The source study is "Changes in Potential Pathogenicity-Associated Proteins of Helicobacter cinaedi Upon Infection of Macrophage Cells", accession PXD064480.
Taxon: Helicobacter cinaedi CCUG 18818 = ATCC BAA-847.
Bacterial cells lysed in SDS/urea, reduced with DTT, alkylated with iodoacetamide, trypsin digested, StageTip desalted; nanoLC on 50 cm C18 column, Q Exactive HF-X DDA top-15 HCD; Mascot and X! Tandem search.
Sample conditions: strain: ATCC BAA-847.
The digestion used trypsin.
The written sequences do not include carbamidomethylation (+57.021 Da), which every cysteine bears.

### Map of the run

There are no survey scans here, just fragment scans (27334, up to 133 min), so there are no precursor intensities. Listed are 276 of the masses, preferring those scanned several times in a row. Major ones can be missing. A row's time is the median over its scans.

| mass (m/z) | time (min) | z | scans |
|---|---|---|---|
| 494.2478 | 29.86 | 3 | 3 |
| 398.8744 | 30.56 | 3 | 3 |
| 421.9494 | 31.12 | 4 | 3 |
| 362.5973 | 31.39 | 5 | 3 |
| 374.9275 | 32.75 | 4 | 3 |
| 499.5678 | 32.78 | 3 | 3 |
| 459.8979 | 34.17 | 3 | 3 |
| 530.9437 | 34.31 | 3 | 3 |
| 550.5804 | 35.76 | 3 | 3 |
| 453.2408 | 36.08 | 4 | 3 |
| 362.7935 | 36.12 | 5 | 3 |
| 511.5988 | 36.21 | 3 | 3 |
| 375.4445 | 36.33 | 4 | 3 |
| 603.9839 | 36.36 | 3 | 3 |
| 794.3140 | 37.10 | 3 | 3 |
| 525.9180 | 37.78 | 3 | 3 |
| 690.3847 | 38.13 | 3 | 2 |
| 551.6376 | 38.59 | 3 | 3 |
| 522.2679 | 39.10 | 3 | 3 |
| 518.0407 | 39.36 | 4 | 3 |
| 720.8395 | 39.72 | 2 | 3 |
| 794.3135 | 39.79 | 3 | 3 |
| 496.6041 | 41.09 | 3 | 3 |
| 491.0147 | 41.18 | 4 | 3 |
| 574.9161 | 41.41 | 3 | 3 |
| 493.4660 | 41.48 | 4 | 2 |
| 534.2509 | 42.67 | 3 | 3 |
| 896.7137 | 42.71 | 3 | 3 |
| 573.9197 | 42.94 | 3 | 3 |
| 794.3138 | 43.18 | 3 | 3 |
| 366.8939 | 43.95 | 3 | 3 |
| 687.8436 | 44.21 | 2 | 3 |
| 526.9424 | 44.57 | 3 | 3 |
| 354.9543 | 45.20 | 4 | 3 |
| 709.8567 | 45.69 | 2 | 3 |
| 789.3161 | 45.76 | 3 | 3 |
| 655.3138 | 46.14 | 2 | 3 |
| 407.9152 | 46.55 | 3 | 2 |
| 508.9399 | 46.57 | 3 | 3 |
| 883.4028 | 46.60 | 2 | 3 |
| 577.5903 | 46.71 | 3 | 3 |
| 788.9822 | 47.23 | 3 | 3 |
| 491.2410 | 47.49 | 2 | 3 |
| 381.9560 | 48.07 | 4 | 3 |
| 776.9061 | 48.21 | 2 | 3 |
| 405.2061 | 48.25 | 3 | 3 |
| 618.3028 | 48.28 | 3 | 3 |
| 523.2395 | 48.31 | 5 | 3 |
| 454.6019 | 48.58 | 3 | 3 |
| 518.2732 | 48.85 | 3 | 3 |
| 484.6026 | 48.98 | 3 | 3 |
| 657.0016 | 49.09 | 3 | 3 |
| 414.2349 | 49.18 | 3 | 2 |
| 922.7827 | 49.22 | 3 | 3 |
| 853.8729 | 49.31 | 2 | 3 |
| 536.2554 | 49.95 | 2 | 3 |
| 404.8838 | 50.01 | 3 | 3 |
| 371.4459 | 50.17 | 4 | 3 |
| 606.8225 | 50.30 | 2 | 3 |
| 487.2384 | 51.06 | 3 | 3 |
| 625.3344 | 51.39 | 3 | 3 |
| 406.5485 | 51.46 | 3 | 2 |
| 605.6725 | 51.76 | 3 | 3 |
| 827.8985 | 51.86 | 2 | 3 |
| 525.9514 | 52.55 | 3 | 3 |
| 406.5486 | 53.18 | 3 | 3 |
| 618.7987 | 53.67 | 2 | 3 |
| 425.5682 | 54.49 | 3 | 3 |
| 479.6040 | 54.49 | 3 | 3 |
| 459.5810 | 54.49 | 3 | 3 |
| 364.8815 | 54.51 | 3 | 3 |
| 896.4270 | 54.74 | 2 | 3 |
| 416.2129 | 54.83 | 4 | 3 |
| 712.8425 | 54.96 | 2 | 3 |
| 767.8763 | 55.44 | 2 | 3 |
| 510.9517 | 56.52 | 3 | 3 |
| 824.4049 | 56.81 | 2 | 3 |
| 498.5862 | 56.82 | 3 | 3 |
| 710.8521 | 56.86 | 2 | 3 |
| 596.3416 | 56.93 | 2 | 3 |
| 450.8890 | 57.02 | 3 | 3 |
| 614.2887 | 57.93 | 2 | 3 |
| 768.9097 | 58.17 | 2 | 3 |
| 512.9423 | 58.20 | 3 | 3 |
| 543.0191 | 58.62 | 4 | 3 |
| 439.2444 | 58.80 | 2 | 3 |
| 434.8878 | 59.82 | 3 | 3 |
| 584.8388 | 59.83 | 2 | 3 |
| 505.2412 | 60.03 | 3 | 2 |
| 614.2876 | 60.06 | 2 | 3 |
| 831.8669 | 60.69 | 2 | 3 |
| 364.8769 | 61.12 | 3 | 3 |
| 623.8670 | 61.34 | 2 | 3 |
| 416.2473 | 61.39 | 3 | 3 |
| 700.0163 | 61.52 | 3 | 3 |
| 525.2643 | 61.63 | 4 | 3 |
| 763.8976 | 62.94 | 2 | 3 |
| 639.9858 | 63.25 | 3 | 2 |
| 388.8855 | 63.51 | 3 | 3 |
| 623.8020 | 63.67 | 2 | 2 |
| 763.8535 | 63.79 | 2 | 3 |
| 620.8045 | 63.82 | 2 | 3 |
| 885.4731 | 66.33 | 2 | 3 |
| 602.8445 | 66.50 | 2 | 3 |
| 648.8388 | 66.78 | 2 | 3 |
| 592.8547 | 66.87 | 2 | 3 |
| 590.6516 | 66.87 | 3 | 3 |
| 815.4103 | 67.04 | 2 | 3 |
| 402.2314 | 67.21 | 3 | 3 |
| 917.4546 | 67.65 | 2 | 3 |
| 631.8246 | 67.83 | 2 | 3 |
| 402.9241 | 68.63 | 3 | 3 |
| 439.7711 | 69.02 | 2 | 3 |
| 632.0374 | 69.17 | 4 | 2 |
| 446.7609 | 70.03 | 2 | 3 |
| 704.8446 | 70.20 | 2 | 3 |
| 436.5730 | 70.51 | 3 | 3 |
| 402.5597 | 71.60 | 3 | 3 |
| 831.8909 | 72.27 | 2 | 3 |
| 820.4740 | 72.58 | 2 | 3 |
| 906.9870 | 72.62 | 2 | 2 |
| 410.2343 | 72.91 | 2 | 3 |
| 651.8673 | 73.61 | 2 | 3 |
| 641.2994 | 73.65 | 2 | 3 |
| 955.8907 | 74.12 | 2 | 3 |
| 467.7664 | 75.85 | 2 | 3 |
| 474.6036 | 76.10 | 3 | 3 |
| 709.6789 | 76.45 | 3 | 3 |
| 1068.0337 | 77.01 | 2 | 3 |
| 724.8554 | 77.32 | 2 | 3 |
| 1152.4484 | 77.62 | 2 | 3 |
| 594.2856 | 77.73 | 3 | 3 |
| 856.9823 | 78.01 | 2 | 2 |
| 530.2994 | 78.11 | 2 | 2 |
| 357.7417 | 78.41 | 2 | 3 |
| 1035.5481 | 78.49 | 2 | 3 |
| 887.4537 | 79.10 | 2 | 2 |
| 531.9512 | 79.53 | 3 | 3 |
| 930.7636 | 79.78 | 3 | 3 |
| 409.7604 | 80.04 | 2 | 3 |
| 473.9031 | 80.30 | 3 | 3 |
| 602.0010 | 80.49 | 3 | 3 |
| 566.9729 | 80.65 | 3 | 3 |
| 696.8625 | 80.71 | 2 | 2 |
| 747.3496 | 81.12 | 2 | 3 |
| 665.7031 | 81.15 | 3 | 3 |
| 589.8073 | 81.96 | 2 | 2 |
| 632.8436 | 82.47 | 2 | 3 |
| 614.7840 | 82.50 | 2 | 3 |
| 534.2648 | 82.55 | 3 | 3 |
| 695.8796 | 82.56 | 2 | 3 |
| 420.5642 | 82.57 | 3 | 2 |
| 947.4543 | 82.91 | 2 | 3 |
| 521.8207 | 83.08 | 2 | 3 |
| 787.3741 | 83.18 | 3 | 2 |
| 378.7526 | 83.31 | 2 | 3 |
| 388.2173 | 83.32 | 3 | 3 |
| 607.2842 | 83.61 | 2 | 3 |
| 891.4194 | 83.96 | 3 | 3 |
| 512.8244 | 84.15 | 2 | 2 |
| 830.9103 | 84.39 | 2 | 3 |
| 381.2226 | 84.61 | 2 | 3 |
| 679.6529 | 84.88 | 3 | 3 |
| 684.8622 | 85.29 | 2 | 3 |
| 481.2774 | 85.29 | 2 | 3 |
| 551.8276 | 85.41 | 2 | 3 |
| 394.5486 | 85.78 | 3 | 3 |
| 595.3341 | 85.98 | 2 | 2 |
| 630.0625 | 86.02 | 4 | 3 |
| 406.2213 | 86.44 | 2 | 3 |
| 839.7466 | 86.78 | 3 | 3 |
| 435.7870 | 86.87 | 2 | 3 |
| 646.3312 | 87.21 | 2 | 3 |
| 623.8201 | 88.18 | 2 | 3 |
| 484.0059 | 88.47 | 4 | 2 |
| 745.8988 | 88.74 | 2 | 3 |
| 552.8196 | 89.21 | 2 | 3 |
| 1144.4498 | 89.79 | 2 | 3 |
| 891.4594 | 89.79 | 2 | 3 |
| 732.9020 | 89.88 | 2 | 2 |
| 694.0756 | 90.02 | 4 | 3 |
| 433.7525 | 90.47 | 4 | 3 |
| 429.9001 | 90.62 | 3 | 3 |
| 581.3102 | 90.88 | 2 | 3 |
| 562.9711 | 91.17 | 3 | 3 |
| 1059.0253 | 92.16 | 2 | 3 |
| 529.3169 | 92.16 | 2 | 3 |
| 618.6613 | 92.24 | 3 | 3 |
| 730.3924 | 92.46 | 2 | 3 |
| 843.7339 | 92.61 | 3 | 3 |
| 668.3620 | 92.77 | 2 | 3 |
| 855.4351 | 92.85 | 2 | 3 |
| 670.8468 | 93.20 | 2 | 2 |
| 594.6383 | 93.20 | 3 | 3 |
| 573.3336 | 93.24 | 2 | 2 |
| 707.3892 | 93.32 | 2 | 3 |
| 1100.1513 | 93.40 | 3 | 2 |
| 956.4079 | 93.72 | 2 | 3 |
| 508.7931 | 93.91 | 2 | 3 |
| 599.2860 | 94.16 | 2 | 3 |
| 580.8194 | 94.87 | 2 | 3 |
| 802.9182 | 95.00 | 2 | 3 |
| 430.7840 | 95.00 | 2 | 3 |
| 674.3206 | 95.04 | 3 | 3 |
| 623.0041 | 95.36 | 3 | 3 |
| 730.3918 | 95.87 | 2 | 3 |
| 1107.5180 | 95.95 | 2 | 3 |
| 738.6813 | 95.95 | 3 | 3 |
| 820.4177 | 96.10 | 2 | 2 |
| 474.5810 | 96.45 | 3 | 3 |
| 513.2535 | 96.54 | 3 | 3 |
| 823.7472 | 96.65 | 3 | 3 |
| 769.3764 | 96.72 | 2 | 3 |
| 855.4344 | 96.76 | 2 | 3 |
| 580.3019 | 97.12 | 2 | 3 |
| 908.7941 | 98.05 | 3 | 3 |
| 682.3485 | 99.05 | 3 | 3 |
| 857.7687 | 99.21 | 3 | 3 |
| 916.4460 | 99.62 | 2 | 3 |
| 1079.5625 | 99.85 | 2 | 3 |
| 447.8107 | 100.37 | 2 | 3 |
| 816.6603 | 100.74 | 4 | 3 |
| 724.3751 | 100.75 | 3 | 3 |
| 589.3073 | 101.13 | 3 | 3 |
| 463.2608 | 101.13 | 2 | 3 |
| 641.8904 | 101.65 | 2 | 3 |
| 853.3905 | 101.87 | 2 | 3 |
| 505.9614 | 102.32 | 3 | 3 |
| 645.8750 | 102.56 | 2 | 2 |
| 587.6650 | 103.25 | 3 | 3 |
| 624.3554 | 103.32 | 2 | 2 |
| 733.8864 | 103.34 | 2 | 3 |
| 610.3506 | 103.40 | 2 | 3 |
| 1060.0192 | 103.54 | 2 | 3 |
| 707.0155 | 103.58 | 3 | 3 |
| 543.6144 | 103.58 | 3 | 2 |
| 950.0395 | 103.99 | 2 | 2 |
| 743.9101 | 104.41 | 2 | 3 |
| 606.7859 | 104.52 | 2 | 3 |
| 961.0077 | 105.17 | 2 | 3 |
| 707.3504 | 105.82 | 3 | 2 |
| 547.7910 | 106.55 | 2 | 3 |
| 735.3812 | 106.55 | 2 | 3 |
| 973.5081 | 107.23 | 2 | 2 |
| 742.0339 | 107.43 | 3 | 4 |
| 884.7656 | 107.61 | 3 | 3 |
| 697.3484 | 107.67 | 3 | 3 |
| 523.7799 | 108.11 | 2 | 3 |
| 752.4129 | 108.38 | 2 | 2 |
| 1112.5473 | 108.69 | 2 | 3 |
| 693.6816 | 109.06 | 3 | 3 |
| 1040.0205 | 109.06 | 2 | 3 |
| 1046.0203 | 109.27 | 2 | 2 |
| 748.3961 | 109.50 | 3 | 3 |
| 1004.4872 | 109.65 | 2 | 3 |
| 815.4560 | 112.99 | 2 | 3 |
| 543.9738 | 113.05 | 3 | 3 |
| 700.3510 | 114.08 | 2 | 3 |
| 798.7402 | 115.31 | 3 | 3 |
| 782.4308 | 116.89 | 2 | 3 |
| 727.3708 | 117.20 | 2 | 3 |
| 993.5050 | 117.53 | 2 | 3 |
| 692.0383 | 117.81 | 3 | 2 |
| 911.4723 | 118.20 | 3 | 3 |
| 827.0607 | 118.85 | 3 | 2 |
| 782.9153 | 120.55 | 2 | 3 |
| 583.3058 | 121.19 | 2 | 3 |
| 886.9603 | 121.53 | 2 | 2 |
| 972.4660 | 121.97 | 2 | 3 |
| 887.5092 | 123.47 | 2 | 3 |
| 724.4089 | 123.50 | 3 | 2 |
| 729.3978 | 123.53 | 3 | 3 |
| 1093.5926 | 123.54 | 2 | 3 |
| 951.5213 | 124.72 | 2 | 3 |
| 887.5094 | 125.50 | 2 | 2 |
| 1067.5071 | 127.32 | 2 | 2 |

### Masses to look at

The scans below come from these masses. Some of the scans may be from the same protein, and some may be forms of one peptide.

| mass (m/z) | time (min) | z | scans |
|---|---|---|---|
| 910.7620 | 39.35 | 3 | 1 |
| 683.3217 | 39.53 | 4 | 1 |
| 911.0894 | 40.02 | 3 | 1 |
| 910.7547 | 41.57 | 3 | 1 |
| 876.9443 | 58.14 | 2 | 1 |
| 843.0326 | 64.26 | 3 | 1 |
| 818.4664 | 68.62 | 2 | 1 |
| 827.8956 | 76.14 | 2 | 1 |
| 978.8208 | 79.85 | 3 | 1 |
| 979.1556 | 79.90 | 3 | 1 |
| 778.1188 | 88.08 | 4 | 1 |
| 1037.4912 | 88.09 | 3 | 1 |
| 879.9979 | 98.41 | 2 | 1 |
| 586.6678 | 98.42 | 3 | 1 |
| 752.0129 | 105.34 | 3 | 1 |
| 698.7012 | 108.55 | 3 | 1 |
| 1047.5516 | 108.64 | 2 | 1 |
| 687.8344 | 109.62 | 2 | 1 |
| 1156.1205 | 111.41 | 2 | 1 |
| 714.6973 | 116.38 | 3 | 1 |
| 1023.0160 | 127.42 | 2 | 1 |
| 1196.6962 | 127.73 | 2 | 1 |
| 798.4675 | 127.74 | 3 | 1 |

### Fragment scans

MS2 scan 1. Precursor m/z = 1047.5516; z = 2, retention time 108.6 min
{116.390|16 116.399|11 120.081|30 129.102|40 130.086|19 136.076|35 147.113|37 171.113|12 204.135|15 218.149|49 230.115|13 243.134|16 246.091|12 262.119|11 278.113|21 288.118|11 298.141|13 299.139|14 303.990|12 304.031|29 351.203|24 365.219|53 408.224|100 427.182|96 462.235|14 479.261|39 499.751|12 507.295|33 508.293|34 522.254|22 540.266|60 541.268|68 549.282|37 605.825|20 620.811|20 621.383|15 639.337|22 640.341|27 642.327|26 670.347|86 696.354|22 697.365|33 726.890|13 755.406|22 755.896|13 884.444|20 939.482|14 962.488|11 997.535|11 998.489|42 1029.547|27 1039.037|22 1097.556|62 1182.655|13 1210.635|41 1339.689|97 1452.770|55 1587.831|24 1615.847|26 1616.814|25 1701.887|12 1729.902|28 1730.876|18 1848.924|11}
Peaks accounted for:
y1 147.11
y2 218.15
y3 365.22
y4 479.26
y5 642.33
y6 755.41
y7 884.44
y8 997.54
y12^2 755.90
y16^2 962.49
b2 171.11
b9 998.49
b9^2 499.75
b10 1097.56
b10^2 549.28
b11 1210.64
b11^2 605.83
b12 1339.69
b12^2 670.35
b13 1452.77
b13^2 726.89
b14 1615.85
b15 1729.90
y1-18 129.10
y1-17 130.09
y4-17 462.24
a11 1182.66
a14 1587.83
a15 1701.89
parent-17^2 1039.04
IE internal 243.13
NF internal 262.12
YN internal 278.11
imm(F) 120.08
imm(Y) 136.08
Possible sequences:
#1 VALGQDREEVIELYNFAK (almost certain)

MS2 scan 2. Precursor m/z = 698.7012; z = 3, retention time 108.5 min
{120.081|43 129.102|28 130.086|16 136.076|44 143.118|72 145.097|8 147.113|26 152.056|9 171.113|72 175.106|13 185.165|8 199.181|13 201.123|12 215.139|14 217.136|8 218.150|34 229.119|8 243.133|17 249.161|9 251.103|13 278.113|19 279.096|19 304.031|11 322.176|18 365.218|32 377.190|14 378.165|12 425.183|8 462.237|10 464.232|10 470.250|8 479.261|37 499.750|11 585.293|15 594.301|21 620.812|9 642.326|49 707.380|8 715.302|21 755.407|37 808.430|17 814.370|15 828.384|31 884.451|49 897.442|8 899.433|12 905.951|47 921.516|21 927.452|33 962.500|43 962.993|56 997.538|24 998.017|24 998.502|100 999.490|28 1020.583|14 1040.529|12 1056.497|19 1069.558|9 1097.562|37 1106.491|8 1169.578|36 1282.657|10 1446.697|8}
Same neutral mass as scan 1, at another charge and at about the same time. The peaks in common include scan 1's y2, y3, y4, y5, y6, y7, y8 and y16^2.
Peaks accounted for:
y1 147.11
y2 218.15
y3 365.22
y4 479.26
y5 642.33
y6 755.41
y7 884.45
y8 997.54
y15^2 905.95
y16^2 962.50
y17^2 998.02
b2 171.11
b9 998.50
b9^2 499.75
b10 1097.56
b14^2 808.43
y1-18 129.10
y1-17 130.09
y2-17 201.12
y4-17 462.24
y15-17^2 897.44
a2 143.12
a10 1069.56
IE-28 internal 215.14
EV internal 229.12
IE internal 243.13
YN internal 278.11
YNF internal 425.18
imm(F) 120.08
imm(Y) 136.08
Possible sequences:
#1 VALGQDREEVIELYNFAK (almost certain)

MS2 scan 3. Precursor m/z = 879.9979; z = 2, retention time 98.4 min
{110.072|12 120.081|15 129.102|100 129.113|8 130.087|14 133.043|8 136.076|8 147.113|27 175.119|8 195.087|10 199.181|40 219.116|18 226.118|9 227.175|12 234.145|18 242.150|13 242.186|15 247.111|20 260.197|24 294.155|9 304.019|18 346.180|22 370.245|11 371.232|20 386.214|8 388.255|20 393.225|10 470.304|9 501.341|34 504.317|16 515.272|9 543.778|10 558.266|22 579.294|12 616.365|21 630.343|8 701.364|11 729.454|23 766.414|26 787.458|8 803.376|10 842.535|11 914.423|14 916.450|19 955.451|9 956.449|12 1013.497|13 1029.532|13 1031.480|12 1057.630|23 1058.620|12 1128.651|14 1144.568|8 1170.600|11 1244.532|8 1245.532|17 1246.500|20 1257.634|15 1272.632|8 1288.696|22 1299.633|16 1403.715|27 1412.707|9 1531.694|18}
Peaks accounted for:
y1 147.11
y2 260.20
y3 388.26
y4 501.34
y5 616.37
y6 729.45
y7 842.54
y9 1057.63
y10 1128.65
y11 1288.70
y12 1403.72
y13^2 766.41
b2 227.18
b4 470.30
b6 701.36
b8 916.45
b9 1029.53
b9^2 515.27
b11 1257.63
y1-18 129.10
y1-17 130.09
y2-18 242.19
y3-18 370.25
y3-17 371.23
a2 199.18
QI internal 242.15
imm(C(cam)) 133.04
Possible sequences:
#1 ILKDCASQILDIQLK via the M+1 peak (almost certain)

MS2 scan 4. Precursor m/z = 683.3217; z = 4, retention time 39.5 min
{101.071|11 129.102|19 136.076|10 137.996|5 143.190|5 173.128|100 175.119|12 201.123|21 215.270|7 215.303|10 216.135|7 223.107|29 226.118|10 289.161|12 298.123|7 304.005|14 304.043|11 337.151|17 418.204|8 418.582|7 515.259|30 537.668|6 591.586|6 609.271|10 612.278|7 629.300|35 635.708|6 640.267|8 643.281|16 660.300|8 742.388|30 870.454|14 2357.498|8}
Peaks accounted for:
y1 175.12
y3 418.20
y4 515.26
y5 629.30
y6 742.39
y7 870.45
b2 226.12
y5-17 612.28
b3-17 337.15
b11-17^2 609.27
a1 101.07
Possible sequences:
#1 QPQPTQDSHTNPQTNNAQINPNER via the M+1 peak (highly likely)

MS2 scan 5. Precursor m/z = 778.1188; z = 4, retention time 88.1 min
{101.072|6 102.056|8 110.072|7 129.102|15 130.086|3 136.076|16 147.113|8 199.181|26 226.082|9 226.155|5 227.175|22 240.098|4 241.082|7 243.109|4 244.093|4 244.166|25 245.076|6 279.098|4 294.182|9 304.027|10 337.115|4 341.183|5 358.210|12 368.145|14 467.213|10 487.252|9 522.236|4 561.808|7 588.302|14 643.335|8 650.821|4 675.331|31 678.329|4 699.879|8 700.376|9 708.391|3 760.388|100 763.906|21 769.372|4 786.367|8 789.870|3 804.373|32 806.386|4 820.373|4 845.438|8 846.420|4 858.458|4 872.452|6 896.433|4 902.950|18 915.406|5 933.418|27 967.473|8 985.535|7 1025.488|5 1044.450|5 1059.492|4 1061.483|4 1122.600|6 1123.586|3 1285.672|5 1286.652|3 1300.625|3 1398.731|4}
Peaks accounted for:
y1 147.11
y2 244.17
y3 358.21
y4 487.25
y5 588.30
y6 675.33
y7 804.37
y8 933.42
y8^2 467.21
y9 1061.48
b2 227.18
b7 872.45
b8 985.54
b9 1122.60
b9^2 561.81
b10 1285.67
b10^2 643.34
b11 1398.73
b11^2 699.88
b12^2 763.91
b13^2 845.44
b14^2 902.95
b15^2 967.47
y1-18 129.10
y1-17 130.09
y2-18 226.16
y3-17 341.18
y7-18 786.37
y8-18 915.41
y9-17 1044.45
y9-18^2 522.24
a2 199.18
EN-18 internal 226.08
NQ internal 243.11
EN internal 244.09
DE internal 245.08
YD internal 279.10
imm(Q) 101.07
imm(E) 102.06
imm(H) 110.07
imm(Y) 136.08
b11^2 iso1 700.38
Possible sequences:
#1 LLLDKCEIHYLQYDENQEESTENPK via the M+1 peak (almost certain)

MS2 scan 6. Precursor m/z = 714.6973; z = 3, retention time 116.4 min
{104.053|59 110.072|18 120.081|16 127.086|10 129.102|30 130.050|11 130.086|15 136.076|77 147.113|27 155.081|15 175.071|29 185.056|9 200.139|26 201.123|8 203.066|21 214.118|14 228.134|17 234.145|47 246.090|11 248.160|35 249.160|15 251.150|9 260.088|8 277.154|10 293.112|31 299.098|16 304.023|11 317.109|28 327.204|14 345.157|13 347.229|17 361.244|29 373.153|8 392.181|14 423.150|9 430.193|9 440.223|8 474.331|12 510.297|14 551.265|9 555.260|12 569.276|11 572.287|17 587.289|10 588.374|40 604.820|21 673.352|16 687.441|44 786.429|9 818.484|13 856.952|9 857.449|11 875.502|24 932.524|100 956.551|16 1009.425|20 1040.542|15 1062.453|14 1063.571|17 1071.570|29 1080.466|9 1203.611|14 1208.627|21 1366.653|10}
Peaks accounted for:
y1 147.11
y2 234.15
y3 347.23
y4 510.30
y5 673.35
y8 956.55
y9 1071.57
y10 1208.63
y10^2 604.82
y14^2 856.95
b2 203.07
b3 317.11
b4 430.19
y1-18 129.10
y1-17 130.09
b2-18 185.06
b3-18 299.10
a2 175.07
YEV internal 392.18
imm(H) 110.07
imm(Y) 136.08
y14^2 iso1 857.45
Possible sequences:
#1 DSNLYEVIHN[+0.9840]GIIYYISK (almost certain)

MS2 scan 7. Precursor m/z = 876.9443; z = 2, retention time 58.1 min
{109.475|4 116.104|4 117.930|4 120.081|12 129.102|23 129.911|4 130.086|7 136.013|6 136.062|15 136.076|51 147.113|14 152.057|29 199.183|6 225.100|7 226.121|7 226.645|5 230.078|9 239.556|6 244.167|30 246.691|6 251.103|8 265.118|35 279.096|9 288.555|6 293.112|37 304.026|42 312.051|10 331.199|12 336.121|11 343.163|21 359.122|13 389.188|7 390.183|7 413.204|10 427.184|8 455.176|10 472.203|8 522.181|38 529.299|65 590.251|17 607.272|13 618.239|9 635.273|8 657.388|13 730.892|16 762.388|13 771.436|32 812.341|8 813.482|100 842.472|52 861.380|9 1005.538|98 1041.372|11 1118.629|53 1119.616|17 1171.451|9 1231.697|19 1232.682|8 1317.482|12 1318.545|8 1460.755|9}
Peaks accounted for:
y1 147.11
y2 244.17
y3 331.20
y5 529.30
y6 657.39
y7 771.44
y8 842.47
y9 1005.54
y10 1118.63
y11 1231.70
y13 1460.76
y13^2 730.89
b2 293.11
b4 522.18
b5 635.27
y1-18 129.10
y1-17 130.09
b5-17 618.24
a2 265.12
a5 607.27
ND internal 230.08
NDL internal 343.16
END internal 359.12
ENDL internal 472.20
imm(Y) 136.08
Possible sequences:
#1 YENDLLYANKPTSPK (almost certain)

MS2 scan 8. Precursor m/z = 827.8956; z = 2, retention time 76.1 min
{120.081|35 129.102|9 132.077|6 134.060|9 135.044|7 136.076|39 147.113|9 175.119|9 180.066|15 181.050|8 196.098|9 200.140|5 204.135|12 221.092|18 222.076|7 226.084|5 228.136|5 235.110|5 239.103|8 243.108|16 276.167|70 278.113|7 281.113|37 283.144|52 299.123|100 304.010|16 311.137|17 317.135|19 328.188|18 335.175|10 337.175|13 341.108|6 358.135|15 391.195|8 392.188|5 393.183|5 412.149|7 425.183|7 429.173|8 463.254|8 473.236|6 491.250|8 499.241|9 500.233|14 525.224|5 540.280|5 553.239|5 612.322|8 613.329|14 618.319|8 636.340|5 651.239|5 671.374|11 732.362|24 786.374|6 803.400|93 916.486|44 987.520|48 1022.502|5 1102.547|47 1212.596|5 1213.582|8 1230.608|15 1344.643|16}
Peaks accounted for:
y1 175.12
y2 276.17
y3 391.20
y5 618.32
y6 732.36
y7 803.40
y8 916.49
y9 987.52
y10 1102.55
y11 1230.61
y12 1344.64
b2 311.14
b3 425.18
b4 553.24
y7-17 786.37
y11-18 1212.60
y11-17 1213.58
b5-17 651.24
a2 283.14
NL-28 internal 200.14
NL internal 228.14
NQ internal 243.11
YN internal 278.11
NQD internal 358.14
NQDA internal 429.17
imm(F) 120.08
imm(Y) 136.08
Possible sequences:
#1 FYNQDAIANNLDTR (almost certain)

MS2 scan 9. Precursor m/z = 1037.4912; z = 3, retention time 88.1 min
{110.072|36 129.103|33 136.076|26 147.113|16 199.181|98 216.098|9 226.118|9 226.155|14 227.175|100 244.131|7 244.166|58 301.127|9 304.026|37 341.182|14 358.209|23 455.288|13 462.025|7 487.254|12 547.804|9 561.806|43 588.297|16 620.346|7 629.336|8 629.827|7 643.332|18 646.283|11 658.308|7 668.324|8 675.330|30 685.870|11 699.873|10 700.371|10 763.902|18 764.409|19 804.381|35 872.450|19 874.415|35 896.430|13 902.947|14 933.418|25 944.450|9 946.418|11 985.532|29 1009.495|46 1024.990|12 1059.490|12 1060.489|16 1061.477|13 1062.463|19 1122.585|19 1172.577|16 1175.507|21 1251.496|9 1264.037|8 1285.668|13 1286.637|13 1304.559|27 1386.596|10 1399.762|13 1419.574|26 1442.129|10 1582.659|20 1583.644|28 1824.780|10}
Peaks accounted for:
y1 147.11
y2 244.17
y3 358.21
y4 487.25
y4^2 244.13
y5 588.30
y6 675.33
y7 804.38
y8 933.42
y9 1061.48
y10 1175.51
y11 1304.56
y12 1419.57
y13 1582.66
y17^2 1062.46
b2 227.18
b4 455.29
b7 872.45
b8 985.53
b9 1122.59
b9^2 561.81
b10 1285.67
b10^2 643.33
b11^2 699.87
b12^2 763.90
b14^2 902.95
y1-18 129.10
y2-18 226.16
y3-17 341.18
y6-17 658.31
a2 199.18
HY internal 301.13
imm(H) 110.07
imm(Y) 136.08
b11^2 iso1 700.37
b12^2 iso1 764.41
Possible sequences:
#1 LLLDKCEIHYLQYDENQEESTENPK via the M+2 peak (almost certain)

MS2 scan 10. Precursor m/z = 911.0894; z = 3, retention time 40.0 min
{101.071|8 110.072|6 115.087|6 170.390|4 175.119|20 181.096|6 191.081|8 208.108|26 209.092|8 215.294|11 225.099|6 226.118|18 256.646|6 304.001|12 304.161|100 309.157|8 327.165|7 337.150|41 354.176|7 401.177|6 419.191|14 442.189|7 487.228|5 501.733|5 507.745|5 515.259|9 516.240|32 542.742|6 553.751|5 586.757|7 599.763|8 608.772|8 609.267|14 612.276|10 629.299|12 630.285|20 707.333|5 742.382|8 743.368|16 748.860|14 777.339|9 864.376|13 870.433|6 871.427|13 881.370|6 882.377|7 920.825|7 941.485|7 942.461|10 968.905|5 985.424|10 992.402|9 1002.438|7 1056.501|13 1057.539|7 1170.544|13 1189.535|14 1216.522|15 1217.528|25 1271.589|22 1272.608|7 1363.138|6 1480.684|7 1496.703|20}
Peaks accounted for:
y1 175.12
y2 304.16
y3 419.19
y4 516.24
y5 630.29
y6 743.37
y7 871.43
y8 942.46
y9 1056.50
y10 1170.54
y11 1271.59
y13 1496.70
y13^2 748.86
b2 226.12
b3 354.18
y3-18 401.18
y5-18 612.28
b2-18 208.11
b2-17 209.09
b3-17 337.15
b8-18 864.38
b9-17 1002.44
b11-18 1216.52
b11-17 1217.53
b11-18^2 608.77
b11-17^2 609.27
a1 101.07
SH internal 225.10
QPT-18 internal 309.16
QPT internal 327.17
PTQD internal 442.19
imm(H) 110.07
Possible sequences:
#1 QPQPTQDSHTNPQTNNAQINPN[+0.9840]ER via the M+1 peak (highly likely)

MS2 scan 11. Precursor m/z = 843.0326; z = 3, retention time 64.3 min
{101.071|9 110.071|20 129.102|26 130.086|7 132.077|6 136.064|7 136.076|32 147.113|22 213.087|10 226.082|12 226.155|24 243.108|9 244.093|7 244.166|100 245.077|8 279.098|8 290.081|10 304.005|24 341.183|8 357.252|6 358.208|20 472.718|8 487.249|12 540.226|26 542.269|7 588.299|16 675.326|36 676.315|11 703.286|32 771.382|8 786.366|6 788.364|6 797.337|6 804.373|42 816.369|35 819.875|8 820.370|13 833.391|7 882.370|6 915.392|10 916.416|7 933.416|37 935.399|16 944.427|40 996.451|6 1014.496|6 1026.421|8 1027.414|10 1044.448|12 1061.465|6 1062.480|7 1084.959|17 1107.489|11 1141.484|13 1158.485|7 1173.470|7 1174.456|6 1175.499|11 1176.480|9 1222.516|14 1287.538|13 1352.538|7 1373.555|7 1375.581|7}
Peaks accounted for:
y1 147.11
y2 244.17
y3 358.21
y4 487.25
y5 588.30
y6 675.33
y7 804.37
y8 933.42
y9 1061.47
b2 290.08
b4 540.23
b5 703.29
b6 816.37
b7 944.43
b7^2 472.72
b8 1107.49
b9 1222.52
b12^2 797.34
y1-18 129.10
y1-17 130.09
y2-18 226.16
y3-17 341.18
y7-18 786.37
y8-18 915.39
y9-17 1044.45
y10-17 1158.49
y11-17 1287.54
EN-18 internal 226.08
NQ internal 243.11
EN internal 244.09
DE internal 245.08
YD internal 279.10
HYLQ internal 542.27
imm(Q) 101.07
imm(H) 110.07
imm(Y) 136.08
Possible sequences:
#1 CEIHYLQYDENQEESTENPK via the M+1 peak (almost certain)

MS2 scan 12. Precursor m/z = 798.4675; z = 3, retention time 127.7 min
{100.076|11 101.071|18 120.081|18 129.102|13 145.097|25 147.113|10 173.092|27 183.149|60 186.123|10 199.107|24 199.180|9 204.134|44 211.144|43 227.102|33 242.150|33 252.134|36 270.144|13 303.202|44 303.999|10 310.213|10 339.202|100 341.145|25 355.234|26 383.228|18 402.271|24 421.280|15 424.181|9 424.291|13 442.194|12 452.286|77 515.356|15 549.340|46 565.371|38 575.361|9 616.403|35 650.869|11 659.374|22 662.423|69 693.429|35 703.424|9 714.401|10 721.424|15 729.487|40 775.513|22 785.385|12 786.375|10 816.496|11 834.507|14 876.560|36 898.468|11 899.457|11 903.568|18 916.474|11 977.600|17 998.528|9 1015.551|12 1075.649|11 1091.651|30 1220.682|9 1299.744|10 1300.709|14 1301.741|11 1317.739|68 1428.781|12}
Peaks accounted for:
y1 147.11
y2 204.13
y3 303.20
y4 402.27
y5 515.36
y6 616.40
y7 729.49
y8 876.56
y9 977.60
y10 1091.65
y11 1220.68
y12 1317.74
y12^2 659.37
b2 173.09
b3 270.14
b4 383.23
b7 721.42
b8 834.51
b10 1075.65
b12 1301.74
y1-18 129.10
y2-18 186.12
y12-17 1300.71
y13-17 1428.78
y13-18^2 714.40
b3-18 252.13
b6-18 575.36
b8-18 816.50
a2 145.10
a3 242.15
a4 355.23
a7 693.43
PL-28 internal 183.15
TP internal 199.11
PL internal 211.14
PE internal 227.10
PIQ internal 339.20
PEN internal 341.15
PLPI internal 421.28
PENT internal 442.19
LPIQ internal 452.29
PLPIQ internal 549.34
PIQII internal 565.37
PLPIQI internal 662.42
imm(Q) 101.07
imm(F) 120.08
Possible sequences:
#1 ATPLPIQIIQPENTFLTLVVGK via the M+1 peak (almost certain)

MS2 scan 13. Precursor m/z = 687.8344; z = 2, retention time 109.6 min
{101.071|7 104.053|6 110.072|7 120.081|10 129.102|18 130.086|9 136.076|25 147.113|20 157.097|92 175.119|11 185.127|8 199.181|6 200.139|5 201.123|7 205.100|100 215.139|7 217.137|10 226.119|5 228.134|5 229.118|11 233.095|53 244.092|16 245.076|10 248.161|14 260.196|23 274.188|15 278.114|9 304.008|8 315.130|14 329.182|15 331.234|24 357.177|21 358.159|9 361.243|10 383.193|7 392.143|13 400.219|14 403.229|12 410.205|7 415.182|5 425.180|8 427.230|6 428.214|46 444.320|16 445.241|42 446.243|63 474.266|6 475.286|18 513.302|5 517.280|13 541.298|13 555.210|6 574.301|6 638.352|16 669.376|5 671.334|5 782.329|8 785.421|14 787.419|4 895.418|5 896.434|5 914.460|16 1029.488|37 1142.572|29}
Peaks accounted for:
y1 147.11
y2 248.16
y3 361.24
y4 475.29
y5 638.35
y6 785.42
y7 914.46
y8 1029.49
y9 1142.57
b2 233.10
y1-18 129.10
y1-17 130.09
a2 205.10
NIT internal 329.18
IDE internal 358.16
DEF internal 392.14
FYN internal 425.18
DEFY internal 555.21
imm(M) 104.05
imm(F) 120.08
imm(Y) 136.08
Possible sequences:
#1 TMIDEFYNITK (almost certain)

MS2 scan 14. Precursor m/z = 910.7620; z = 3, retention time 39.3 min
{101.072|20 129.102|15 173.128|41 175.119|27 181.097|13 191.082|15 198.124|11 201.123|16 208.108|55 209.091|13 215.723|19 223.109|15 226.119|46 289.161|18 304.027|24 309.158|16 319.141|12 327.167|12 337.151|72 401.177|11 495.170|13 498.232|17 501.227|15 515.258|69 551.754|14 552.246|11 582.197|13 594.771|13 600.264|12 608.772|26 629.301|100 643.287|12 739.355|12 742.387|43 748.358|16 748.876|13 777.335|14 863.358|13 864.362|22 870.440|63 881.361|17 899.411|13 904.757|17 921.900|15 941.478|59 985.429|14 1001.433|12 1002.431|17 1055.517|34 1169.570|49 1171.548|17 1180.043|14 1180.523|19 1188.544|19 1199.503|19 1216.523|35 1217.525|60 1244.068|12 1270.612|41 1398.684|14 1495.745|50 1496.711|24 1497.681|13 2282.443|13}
Peaks accounted for:
y1 175.12
y4 515.26
y5 629.30
y6 742.39
y7 870.44
y8 941.48
y9 1055.52
y10 1169.57
y11 1270.61
y12 1398.68
y13 1495.75
y13^2 748.36
y21^2 1188.54
b2 226.12
y3-17 401.18
y4-17 498.23
y13-18^2 739.36
y21-17^2 1180.04
y22-17^2 1244.07
b2-18 208.11
b2-17 209.09
b3-17 337.15
b9-18 1001.43
b9-17 1002.43
b9-18^2 501.23
b10-18^2 551.75
b10-17^2 552.25
b11-18 1216.52
b11-17 1217.53
b11-18^2 608.77
b17-17^2 921.90
b18-18^2 985.43
a1 101.07
a2 198.12
parent-17^3 904.76
QPT-18 internal 309.16
QPT internal 327.17
Possible sequences:
#1 QPQPTQDSHTNPQTNNAQINPNER via the M+1 peak (almost certain)

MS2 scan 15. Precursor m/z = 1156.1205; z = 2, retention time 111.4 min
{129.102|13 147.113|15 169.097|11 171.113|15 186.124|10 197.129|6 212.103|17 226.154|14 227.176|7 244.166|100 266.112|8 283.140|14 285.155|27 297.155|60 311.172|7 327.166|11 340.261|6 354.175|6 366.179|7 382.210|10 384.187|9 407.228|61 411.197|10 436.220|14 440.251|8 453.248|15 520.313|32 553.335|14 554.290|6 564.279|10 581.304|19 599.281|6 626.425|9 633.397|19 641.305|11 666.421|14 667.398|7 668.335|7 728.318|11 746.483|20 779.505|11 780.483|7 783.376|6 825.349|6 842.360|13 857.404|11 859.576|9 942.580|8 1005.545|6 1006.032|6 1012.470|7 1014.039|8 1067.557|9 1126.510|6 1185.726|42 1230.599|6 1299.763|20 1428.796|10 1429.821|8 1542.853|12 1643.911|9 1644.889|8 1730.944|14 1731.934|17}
Peaks accounted for:
y1 147.11
y2 244.17
y3 407.23
y4 520.31
y5 633.40
y6 746.48
y10 1185.73
y11 1299.76
y12 1428.80
y13 1542.85
y14 1643.91
y15 1730.94
y18^2 1014.04
b2 171.11
b3 285.16
b4 382.21
b5 453.25
b6 581.30
b7 668.34
b10 1012.47
b11 1126.51
y1-18 129.10
y2-18 226.15
b5-17 436.22
b6-17 564.28
PA internal 169.10
NP internal 212.10
IL internal 227.18
ANP internal 283.14
PAQ internal 297.16
PTQ internal 327.17
ILI internal 340.26
ANPA internal 354.18
PAQS internal 384.19
NPAQ internal 411.20
PTQI internal 440.25
PTQIL internal 553.34
PAQSTN internal 599.28
PTQILI internal 666.42
y15 iso1 1731.93
Possible sequences:
#1 VANPAQSTNENPTQILILYPK (almost certain)

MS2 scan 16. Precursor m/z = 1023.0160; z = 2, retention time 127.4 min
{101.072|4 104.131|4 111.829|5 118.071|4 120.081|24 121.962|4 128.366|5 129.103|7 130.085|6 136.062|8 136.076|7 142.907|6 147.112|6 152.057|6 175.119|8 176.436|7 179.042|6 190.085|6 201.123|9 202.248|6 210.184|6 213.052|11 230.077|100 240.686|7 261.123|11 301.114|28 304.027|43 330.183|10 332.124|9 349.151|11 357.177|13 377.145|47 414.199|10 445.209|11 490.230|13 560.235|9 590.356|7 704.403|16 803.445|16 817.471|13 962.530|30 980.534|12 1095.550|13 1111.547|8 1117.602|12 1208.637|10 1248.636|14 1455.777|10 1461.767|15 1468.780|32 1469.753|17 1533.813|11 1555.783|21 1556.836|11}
Peaks accounted for:
y1 147.11
y5 590.36
y6 704.40
y7 817.47
y8 980.53
y9 1095.55
y10 1208.64
y12 1468.78
y13 1555.78
b2 230.08
b3 377.15
b4 490.23
y1-18 129.10
y1-17 130.09
y8-18 962.53
b2-17 213.05
b5-17 560.24
a3 349.15
LS internal 201.12
PY internal 261.12
imm(Q) 101.07
imm(F) 120.08
imm(Y) 136.08
Possible sequences:
#1 DNFLSPYLDYLNTLTQK (almost certain)

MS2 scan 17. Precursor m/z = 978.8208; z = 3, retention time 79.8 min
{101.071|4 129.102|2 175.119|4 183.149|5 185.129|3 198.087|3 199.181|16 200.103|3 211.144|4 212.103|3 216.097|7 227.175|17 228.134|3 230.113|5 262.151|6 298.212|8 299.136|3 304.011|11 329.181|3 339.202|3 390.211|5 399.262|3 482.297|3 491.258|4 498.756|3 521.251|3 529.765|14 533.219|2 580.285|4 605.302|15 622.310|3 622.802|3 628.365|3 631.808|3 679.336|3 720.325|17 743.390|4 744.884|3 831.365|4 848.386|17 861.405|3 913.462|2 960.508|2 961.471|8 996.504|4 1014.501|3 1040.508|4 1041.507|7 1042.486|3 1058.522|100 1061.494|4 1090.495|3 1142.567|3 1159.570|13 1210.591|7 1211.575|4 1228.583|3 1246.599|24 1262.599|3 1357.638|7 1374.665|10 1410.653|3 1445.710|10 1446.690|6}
Peaks accounted for:
y1 175.12
y2 262.15
y3 390.21
y4 491.26
y5 605.30
y6 720.33
y7 848.39
y8 961.47
y9 1058.52
y9^2 529.77
y10 1159.57
y10^2 580.29
y11 1246.60
y12 1374.67
y13 1445.71
b2 227.18
b3 298.21
b4 399.26
b6 628.37
b7 743.39
y7-17 831.37
y9-18 1040.51
y9-17 1041.51
y9-17^2 521.25
y11-18 1228.58
b5-18 482.30
b9-18 913.46
b10-18 1014.50
b11-18 1142.57
a2 199.18
PL-28 internal 183.15
LA internal 185.13
TN-18 internal 198.09
AQ internal 200.10
PL internal 211.14
TQ-18 internal 212.10
TN internal 216.10
NL internal 228.13
TQ internal 230.11
TNL internal 329.18
PLQ internal 339.20
imm(Q) 101.07
Possible sequences:
#1 ILATTQDSTTQTNLAQSTPLQDNTQSR via the M+1 peak (almost certain)

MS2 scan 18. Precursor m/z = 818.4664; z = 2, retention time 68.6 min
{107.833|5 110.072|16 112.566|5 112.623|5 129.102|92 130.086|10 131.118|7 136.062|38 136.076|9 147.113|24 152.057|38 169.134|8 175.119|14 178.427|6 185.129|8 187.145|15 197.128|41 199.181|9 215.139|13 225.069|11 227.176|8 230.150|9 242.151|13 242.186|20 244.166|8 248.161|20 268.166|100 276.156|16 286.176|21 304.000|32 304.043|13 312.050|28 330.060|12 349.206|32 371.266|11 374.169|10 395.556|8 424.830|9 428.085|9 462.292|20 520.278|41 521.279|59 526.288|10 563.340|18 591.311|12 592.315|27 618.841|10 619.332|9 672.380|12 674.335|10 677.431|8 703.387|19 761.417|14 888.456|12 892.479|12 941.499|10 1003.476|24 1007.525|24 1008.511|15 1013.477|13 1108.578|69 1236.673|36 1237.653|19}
Peaks accounted for:
y1 147.11
y2 248.16
y3 349.21
y4 462.29
y5 563.34
y9 1007.53
y10 1108.58
y11 1236.67
y11^2 618.84
y14^2 761.42
b2 215.14
b3 286.18
y1-18 129.10
y1-17 130.09
y2-18 230.15
b2-18 197.13
b3-18 268.17
b9-18 941.50
a2 187.15
Possible sequences:
#1 ITALKTDSELTLTTK via the M+1 peak (almost certain)

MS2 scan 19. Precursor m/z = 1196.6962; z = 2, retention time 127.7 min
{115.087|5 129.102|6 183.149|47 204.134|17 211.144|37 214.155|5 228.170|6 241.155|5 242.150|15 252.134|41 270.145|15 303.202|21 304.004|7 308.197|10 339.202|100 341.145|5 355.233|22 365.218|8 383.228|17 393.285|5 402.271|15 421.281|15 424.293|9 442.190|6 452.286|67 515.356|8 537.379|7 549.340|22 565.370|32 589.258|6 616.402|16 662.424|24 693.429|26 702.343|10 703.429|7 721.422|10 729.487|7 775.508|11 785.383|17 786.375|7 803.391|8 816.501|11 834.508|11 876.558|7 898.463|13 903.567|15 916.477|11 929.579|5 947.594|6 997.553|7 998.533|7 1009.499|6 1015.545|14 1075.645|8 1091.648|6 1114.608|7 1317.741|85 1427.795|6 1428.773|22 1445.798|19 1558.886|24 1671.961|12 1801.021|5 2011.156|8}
Peaks accounted for:
y2 204.13
y3 303.20
y4 402.27
y5 515.36
y6 616.40
y7 729.49
y8 876.56
y10 1091.65
y12 1317.74
y13 1445.80
y14 1558.89
y15 1671.96
b3 270.15
b4 383.23
b7 721.42
b8 834.51
b9 947.59
b10 1075.65
y1-18 129.10
y13-18 1427.80
y13-17 1428.77
b3-18 252.13
b4-18 365.22
b8-18 816.50
b9-18 929.58
a3 242.15
a4 355.23
a7 693.43
PLP internal 308.20
PIQ internal 339.20
PEN internal 341.15
PLPI internal 421.28
PENT internal 442.19
LPIQ internal 452.29
PLPIQ internal 549.34
PIQII internal 565.37
PENTF internal 589.26
PLPIQI internal 662.42
PENTFL internal 702.34
Possible sequences:
#1 ATPLPIQIIQPENTFLTLVVGK (almost certain)

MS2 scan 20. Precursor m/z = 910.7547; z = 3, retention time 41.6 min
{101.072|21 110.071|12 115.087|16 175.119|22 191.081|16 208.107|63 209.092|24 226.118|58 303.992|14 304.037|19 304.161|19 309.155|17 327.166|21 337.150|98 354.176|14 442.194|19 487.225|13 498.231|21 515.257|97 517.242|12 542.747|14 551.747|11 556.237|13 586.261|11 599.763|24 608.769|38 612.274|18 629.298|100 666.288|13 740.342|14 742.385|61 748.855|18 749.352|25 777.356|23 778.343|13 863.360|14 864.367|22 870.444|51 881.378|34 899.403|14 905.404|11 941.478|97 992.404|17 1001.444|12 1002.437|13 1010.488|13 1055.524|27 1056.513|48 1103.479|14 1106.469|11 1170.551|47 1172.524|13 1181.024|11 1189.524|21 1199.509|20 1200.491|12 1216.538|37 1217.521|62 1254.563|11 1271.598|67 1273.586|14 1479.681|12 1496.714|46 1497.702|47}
Peaks accounted for:
y1 175.12
y2 304.16
y4 515.26
y5 629.30
y6 742.39
y7 870.44
y8 941.48
y9 1056.51
y10 1170.55
y11 1271.60
y13 1496.71
y13^2 748.86
b2 226.12
b3 354.18
y4-17 498.23
y5-17 612.27
y11-17 1254.56
y13-17 1479.68
y13-17^2 740.34
b2-18 208.11
b2-17 209.09
b3-17 337.15
b7-18 777.36
b7-17 778.34
b9-18 1001.44
b9-17 1002.44
b10-17 1103.48
b10-18^2 551.75
b11-18 1216.54
b11-17 1217.52
b11-18^2 608.77
a1 101.07
QPT-18 internal 309.16
QPT internal 327.17
PTQD internal 442.19
PQTNN[+0.9840] internal 556.24
PTQDSH internal 666.29
imm(H) 110.07
y13^2 iso1 749.35
Possible sequences:
#1 QPQPTQDSHTNPQTNN[+0.9840]AQINPNER (more likely than not)
#2 QPQPTQDSHTNPQTN[+0.9840]NAQINPNER (less likely)

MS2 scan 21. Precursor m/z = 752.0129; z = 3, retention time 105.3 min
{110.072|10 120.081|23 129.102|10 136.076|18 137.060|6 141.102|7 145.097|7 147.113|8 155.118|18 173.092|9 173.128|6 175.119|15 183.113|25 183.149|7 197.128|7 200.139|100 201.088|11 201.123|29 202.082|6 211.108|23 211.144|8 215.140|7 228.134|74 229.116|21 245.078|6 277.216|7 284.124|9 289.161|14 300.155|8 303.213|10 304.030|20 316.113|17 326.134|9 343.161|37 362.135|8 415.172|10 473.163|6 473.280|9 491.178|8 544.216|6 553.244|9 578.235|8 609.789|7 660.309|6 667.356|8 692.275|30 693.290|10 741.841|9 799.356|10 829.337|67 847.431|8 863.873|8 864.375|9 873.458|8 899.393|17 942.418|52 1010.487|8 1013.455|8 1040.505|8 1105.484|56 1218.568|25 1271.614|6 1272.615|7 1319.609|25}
Peaks accounted for:
y1 175.12
y2 289.16
y4 578.24
y5 692.28
y6 829.34
y6^2 415.17
y7 942.42
y8 1105.48
y8^2 553.24
y9 1218.57
y9^2 609.79
y10 1319.61
y10^2 660.31
y11^2 741.84
y12^2 799.36
y13^2 863.87
y14^2 899.39
y16^2 1013.46
b2 228.13
b3 343.16
b2-17 211.11
b3-17 326.13
a2 200.14
AE-28 internal 173.09
TL-18 internal 197.13
AE internal 201.09
TL internal 215.14
ED internal 245.08
DIA internal 300.16
AED internal 316.11
imm(H) 110.07
imm(Y) 136.08
y13^2 iso1 864.38
Possible sequences:
#1 NLDIAEDYTLYLHNCENR via the M+1 peak (almost certain)

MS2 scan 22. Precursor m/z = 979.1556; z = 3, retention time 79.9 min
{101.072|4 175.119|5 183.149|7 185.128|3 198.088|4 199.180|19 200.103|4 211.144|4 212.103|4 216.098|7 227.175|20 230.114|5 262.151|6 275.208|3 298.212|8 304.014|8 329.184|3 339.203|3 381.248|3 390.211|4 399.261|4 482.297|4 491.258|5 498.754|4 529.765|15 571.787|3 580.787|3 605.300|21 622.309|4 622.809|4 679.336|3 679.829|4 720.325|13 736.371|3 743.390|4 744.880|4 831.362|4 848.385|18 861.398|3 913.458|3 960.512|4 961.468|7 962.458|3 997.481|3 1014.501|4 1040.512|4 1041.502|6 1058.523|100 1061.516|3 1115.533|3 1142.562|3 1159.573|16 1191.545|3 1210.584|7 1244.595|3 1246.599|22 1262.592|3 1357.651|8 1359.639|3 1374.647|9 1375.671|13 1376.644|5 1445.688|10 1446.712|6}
Peaks accounted for:
y1 175.12
y2 262.15
y3 390.21
y4 491.26
y5 605.30
y6 720.33
y7 848.39
y8 961.47
y9 1058.52
y9^2 529.77
y10 1159.57
y11 1246.60
y12 1374.65
y13 1445.69
b2 227.18
b3 298.21
b4 399.26
b7 743.39
b13 1375.67
y7-17 831.36
y9-18 1040.51
y9-17 1041.50
b4-18 381.25
b5-18 482.30
b9-18 913.46
b10-18 1014.50
b11-18 1142.56
b12-17 1244.60
b13-18 1357.65
a2 199.18
PL-28 internal 183.15
LA internal 185.13
TN-18 internal 198.09
AQ internal 200.10
PL internal 211.14
TQ-18 internal 212.10
TN internal 216.10
TQ internal 230.11
TNL internal 329.18
PLQ internal 339.20
imm(Q) 101.07
Possible sequences:
#1 ILATTQDSTTQTNLAQSTPLQDNTQSR via the M+2 peak (almost certain)

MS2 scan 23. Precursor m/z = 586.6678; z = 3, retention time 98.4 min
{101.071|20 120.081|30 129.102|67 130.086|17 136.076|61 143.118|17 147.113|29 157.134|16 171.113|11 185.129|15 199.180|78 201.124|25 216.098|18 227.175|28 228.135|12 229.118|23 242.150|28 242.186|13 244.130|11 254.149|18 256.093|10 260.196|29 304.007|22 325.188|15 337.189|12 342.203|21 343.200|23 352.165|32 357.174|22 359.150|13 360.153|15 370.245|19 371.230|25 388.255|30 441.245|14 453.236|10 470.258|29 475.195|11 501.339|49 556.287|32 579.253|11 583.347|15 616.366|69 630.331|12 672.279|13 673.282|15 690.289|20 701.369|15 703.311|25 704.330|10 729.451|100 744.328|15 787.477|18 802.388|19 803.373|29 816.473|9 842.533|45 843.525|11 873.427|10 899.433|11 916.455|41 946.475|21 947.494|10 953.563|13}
Peaks accounted for:
y1 147.11
y2 260.20
y3 388.26
y4 501.34
y5 616.37
y6 729.45
y7 842.53
b2 227.18
b5 630.33
b6 701.37
b8 916.46
y1-18 129.10
y1-17 130.09
y2-18 242.19
y3-18 370.25
y3-17 371.23
y8-17 953.56
b8-17 899.43
a2 199.18
ILD internal 342.20
DIQ internal 357.17
QILD internal 470.26
KDCA internal 475.20
imm(Q) 101.07
Possible sequences:
#1 ILKDCASQILDIQLK (almost certain)

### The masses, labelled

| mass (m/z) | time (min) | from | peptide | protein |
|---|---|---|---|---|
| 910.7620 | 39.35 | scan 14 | QPQPTQDSHTNPQTNNAQINPNER via the M+1 peak | Uncharacterized protein (A0AAI8QHD8) |
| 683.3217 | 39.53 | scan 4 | QPQPTQDSHTNPQTNNAQINPNER via the M+1 peak | Uncharacterized protein (A0AAI8QHD8) |
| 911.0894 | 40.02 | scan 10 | QPQPTQDSHTNPQTNNAQINPN[+0.9840]ER via the M+1 peak | Uncharacterized protein (A0AAI8QHD8) |
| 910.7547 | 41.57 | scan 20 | QPQPTQDSHTNPQTNN[+0.9840]AQINPNER (site uncertain) | Uncharacterized protein (A0AAI8QHD8) |
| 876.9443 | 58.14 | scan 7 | YENDLLYANKPTSPK | Uncharacterized protein (A0AAI8QHD8) |
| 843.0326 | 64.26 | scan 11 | CEIHYLQYDENQEESTENPK via the M+1 peak | Uncharacterized protein (A0AAI8QHD8) |
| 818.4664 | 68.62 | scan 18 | ITALKTDSELTLTTK via the M+1 peak | Uncharacterized protein (A0AAI8QHD8) |
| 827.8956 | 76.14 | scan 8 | FYNQDAIANNLDTR | Uncharacterized protein (A0AAI8QHD8) |
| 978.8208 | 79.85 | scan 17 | ILATTQDSTTQTNLAQSTPLQDNTQSR via the M+1 peak | Uncharacterized protein (A0AAI8QHD8) |
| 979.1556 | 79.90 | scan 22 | ILATTQDSTTQTNLAQSTPLQDNTQSR via the M+2 peak | Uncharacterized protein (A0AAI8QHD8) |
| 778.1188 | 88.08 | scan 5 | LLLDKCEIHYLQYDENQEESTENPK via the M+1 peak | Uncharacterized protein (A0AAI8QHD8) |
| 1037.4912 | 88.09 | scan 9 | LLLDKCEIHYLQYDENQEESTENPK via the M+2 peak | Uncharacterized protein (A0AAI8QHD8) |
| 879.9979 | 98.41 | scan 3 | ILKDCASQILDIQLK via the M+1 peak | Uncharacterized protein (A0AAI8QHD8) |
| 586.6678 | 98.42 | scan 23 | ILKDCASQILDIQLK | Uncharacterized protein (A0AAI8QHD8) |
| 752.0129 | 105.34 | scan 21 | NLDIAEDYTLYLHNCENR via the M+1 peak | Uncharacterized protein (A0AAI8QHD8) |
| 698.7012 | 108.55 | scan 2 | VALGQDREEVIELYNFAK | Uncharacterized protein (A0AAI8QHD8) |
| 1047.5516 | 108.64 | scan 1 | VALGQDREEVIELYNFAK | Uncharacterized protein (A0AAI8QHD8) |
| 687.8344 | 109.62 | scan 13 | TMIDEFYNITK | Uncharacterized protein (A0AAI8QHD8) |
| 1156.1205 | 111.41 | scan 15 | VANPAQSTNENPTQILILYPK | Uncharacterized protein (A0AAI8QHD8) |
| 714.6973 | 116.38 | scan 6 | DSNLYEVIHN[+0.9840]GIIYYISK | Uncharacterized protein (A0AAI8QHD8) |
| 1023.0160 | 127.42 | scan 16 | DNFLSPYLDYLNTLTQK | Uncharacterized protein (A0AAI8QHD8) |
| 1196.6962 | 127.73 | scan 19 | ATPLPIQIIQPENTFLTLVVGK | Uncharacterized protein (A0AAI8QHD8) |
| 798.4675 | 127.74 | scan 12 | ATPLPIQIIQPENTFLTLVVGK via the M+1 peak | Uncharacterized protein (A0AAI8QHD8) |

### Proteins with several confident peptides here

- Scans 1, 2, 3, 4, 5, 6, 7, 8, 9, 10, 11, 12, 13, 14, 15, 16, 17, 18, 19, 20, 21, 22 and 23: 15 peptides of Uncharacterized protein (HCBAA847_1439, A0AAI8QHD8). These scans cover residues 87-97, 283-297, 303-316, 328-344, 386-436, 452-494, 503-560, 567-584, 590-604 and 635-652 of its 921 residues.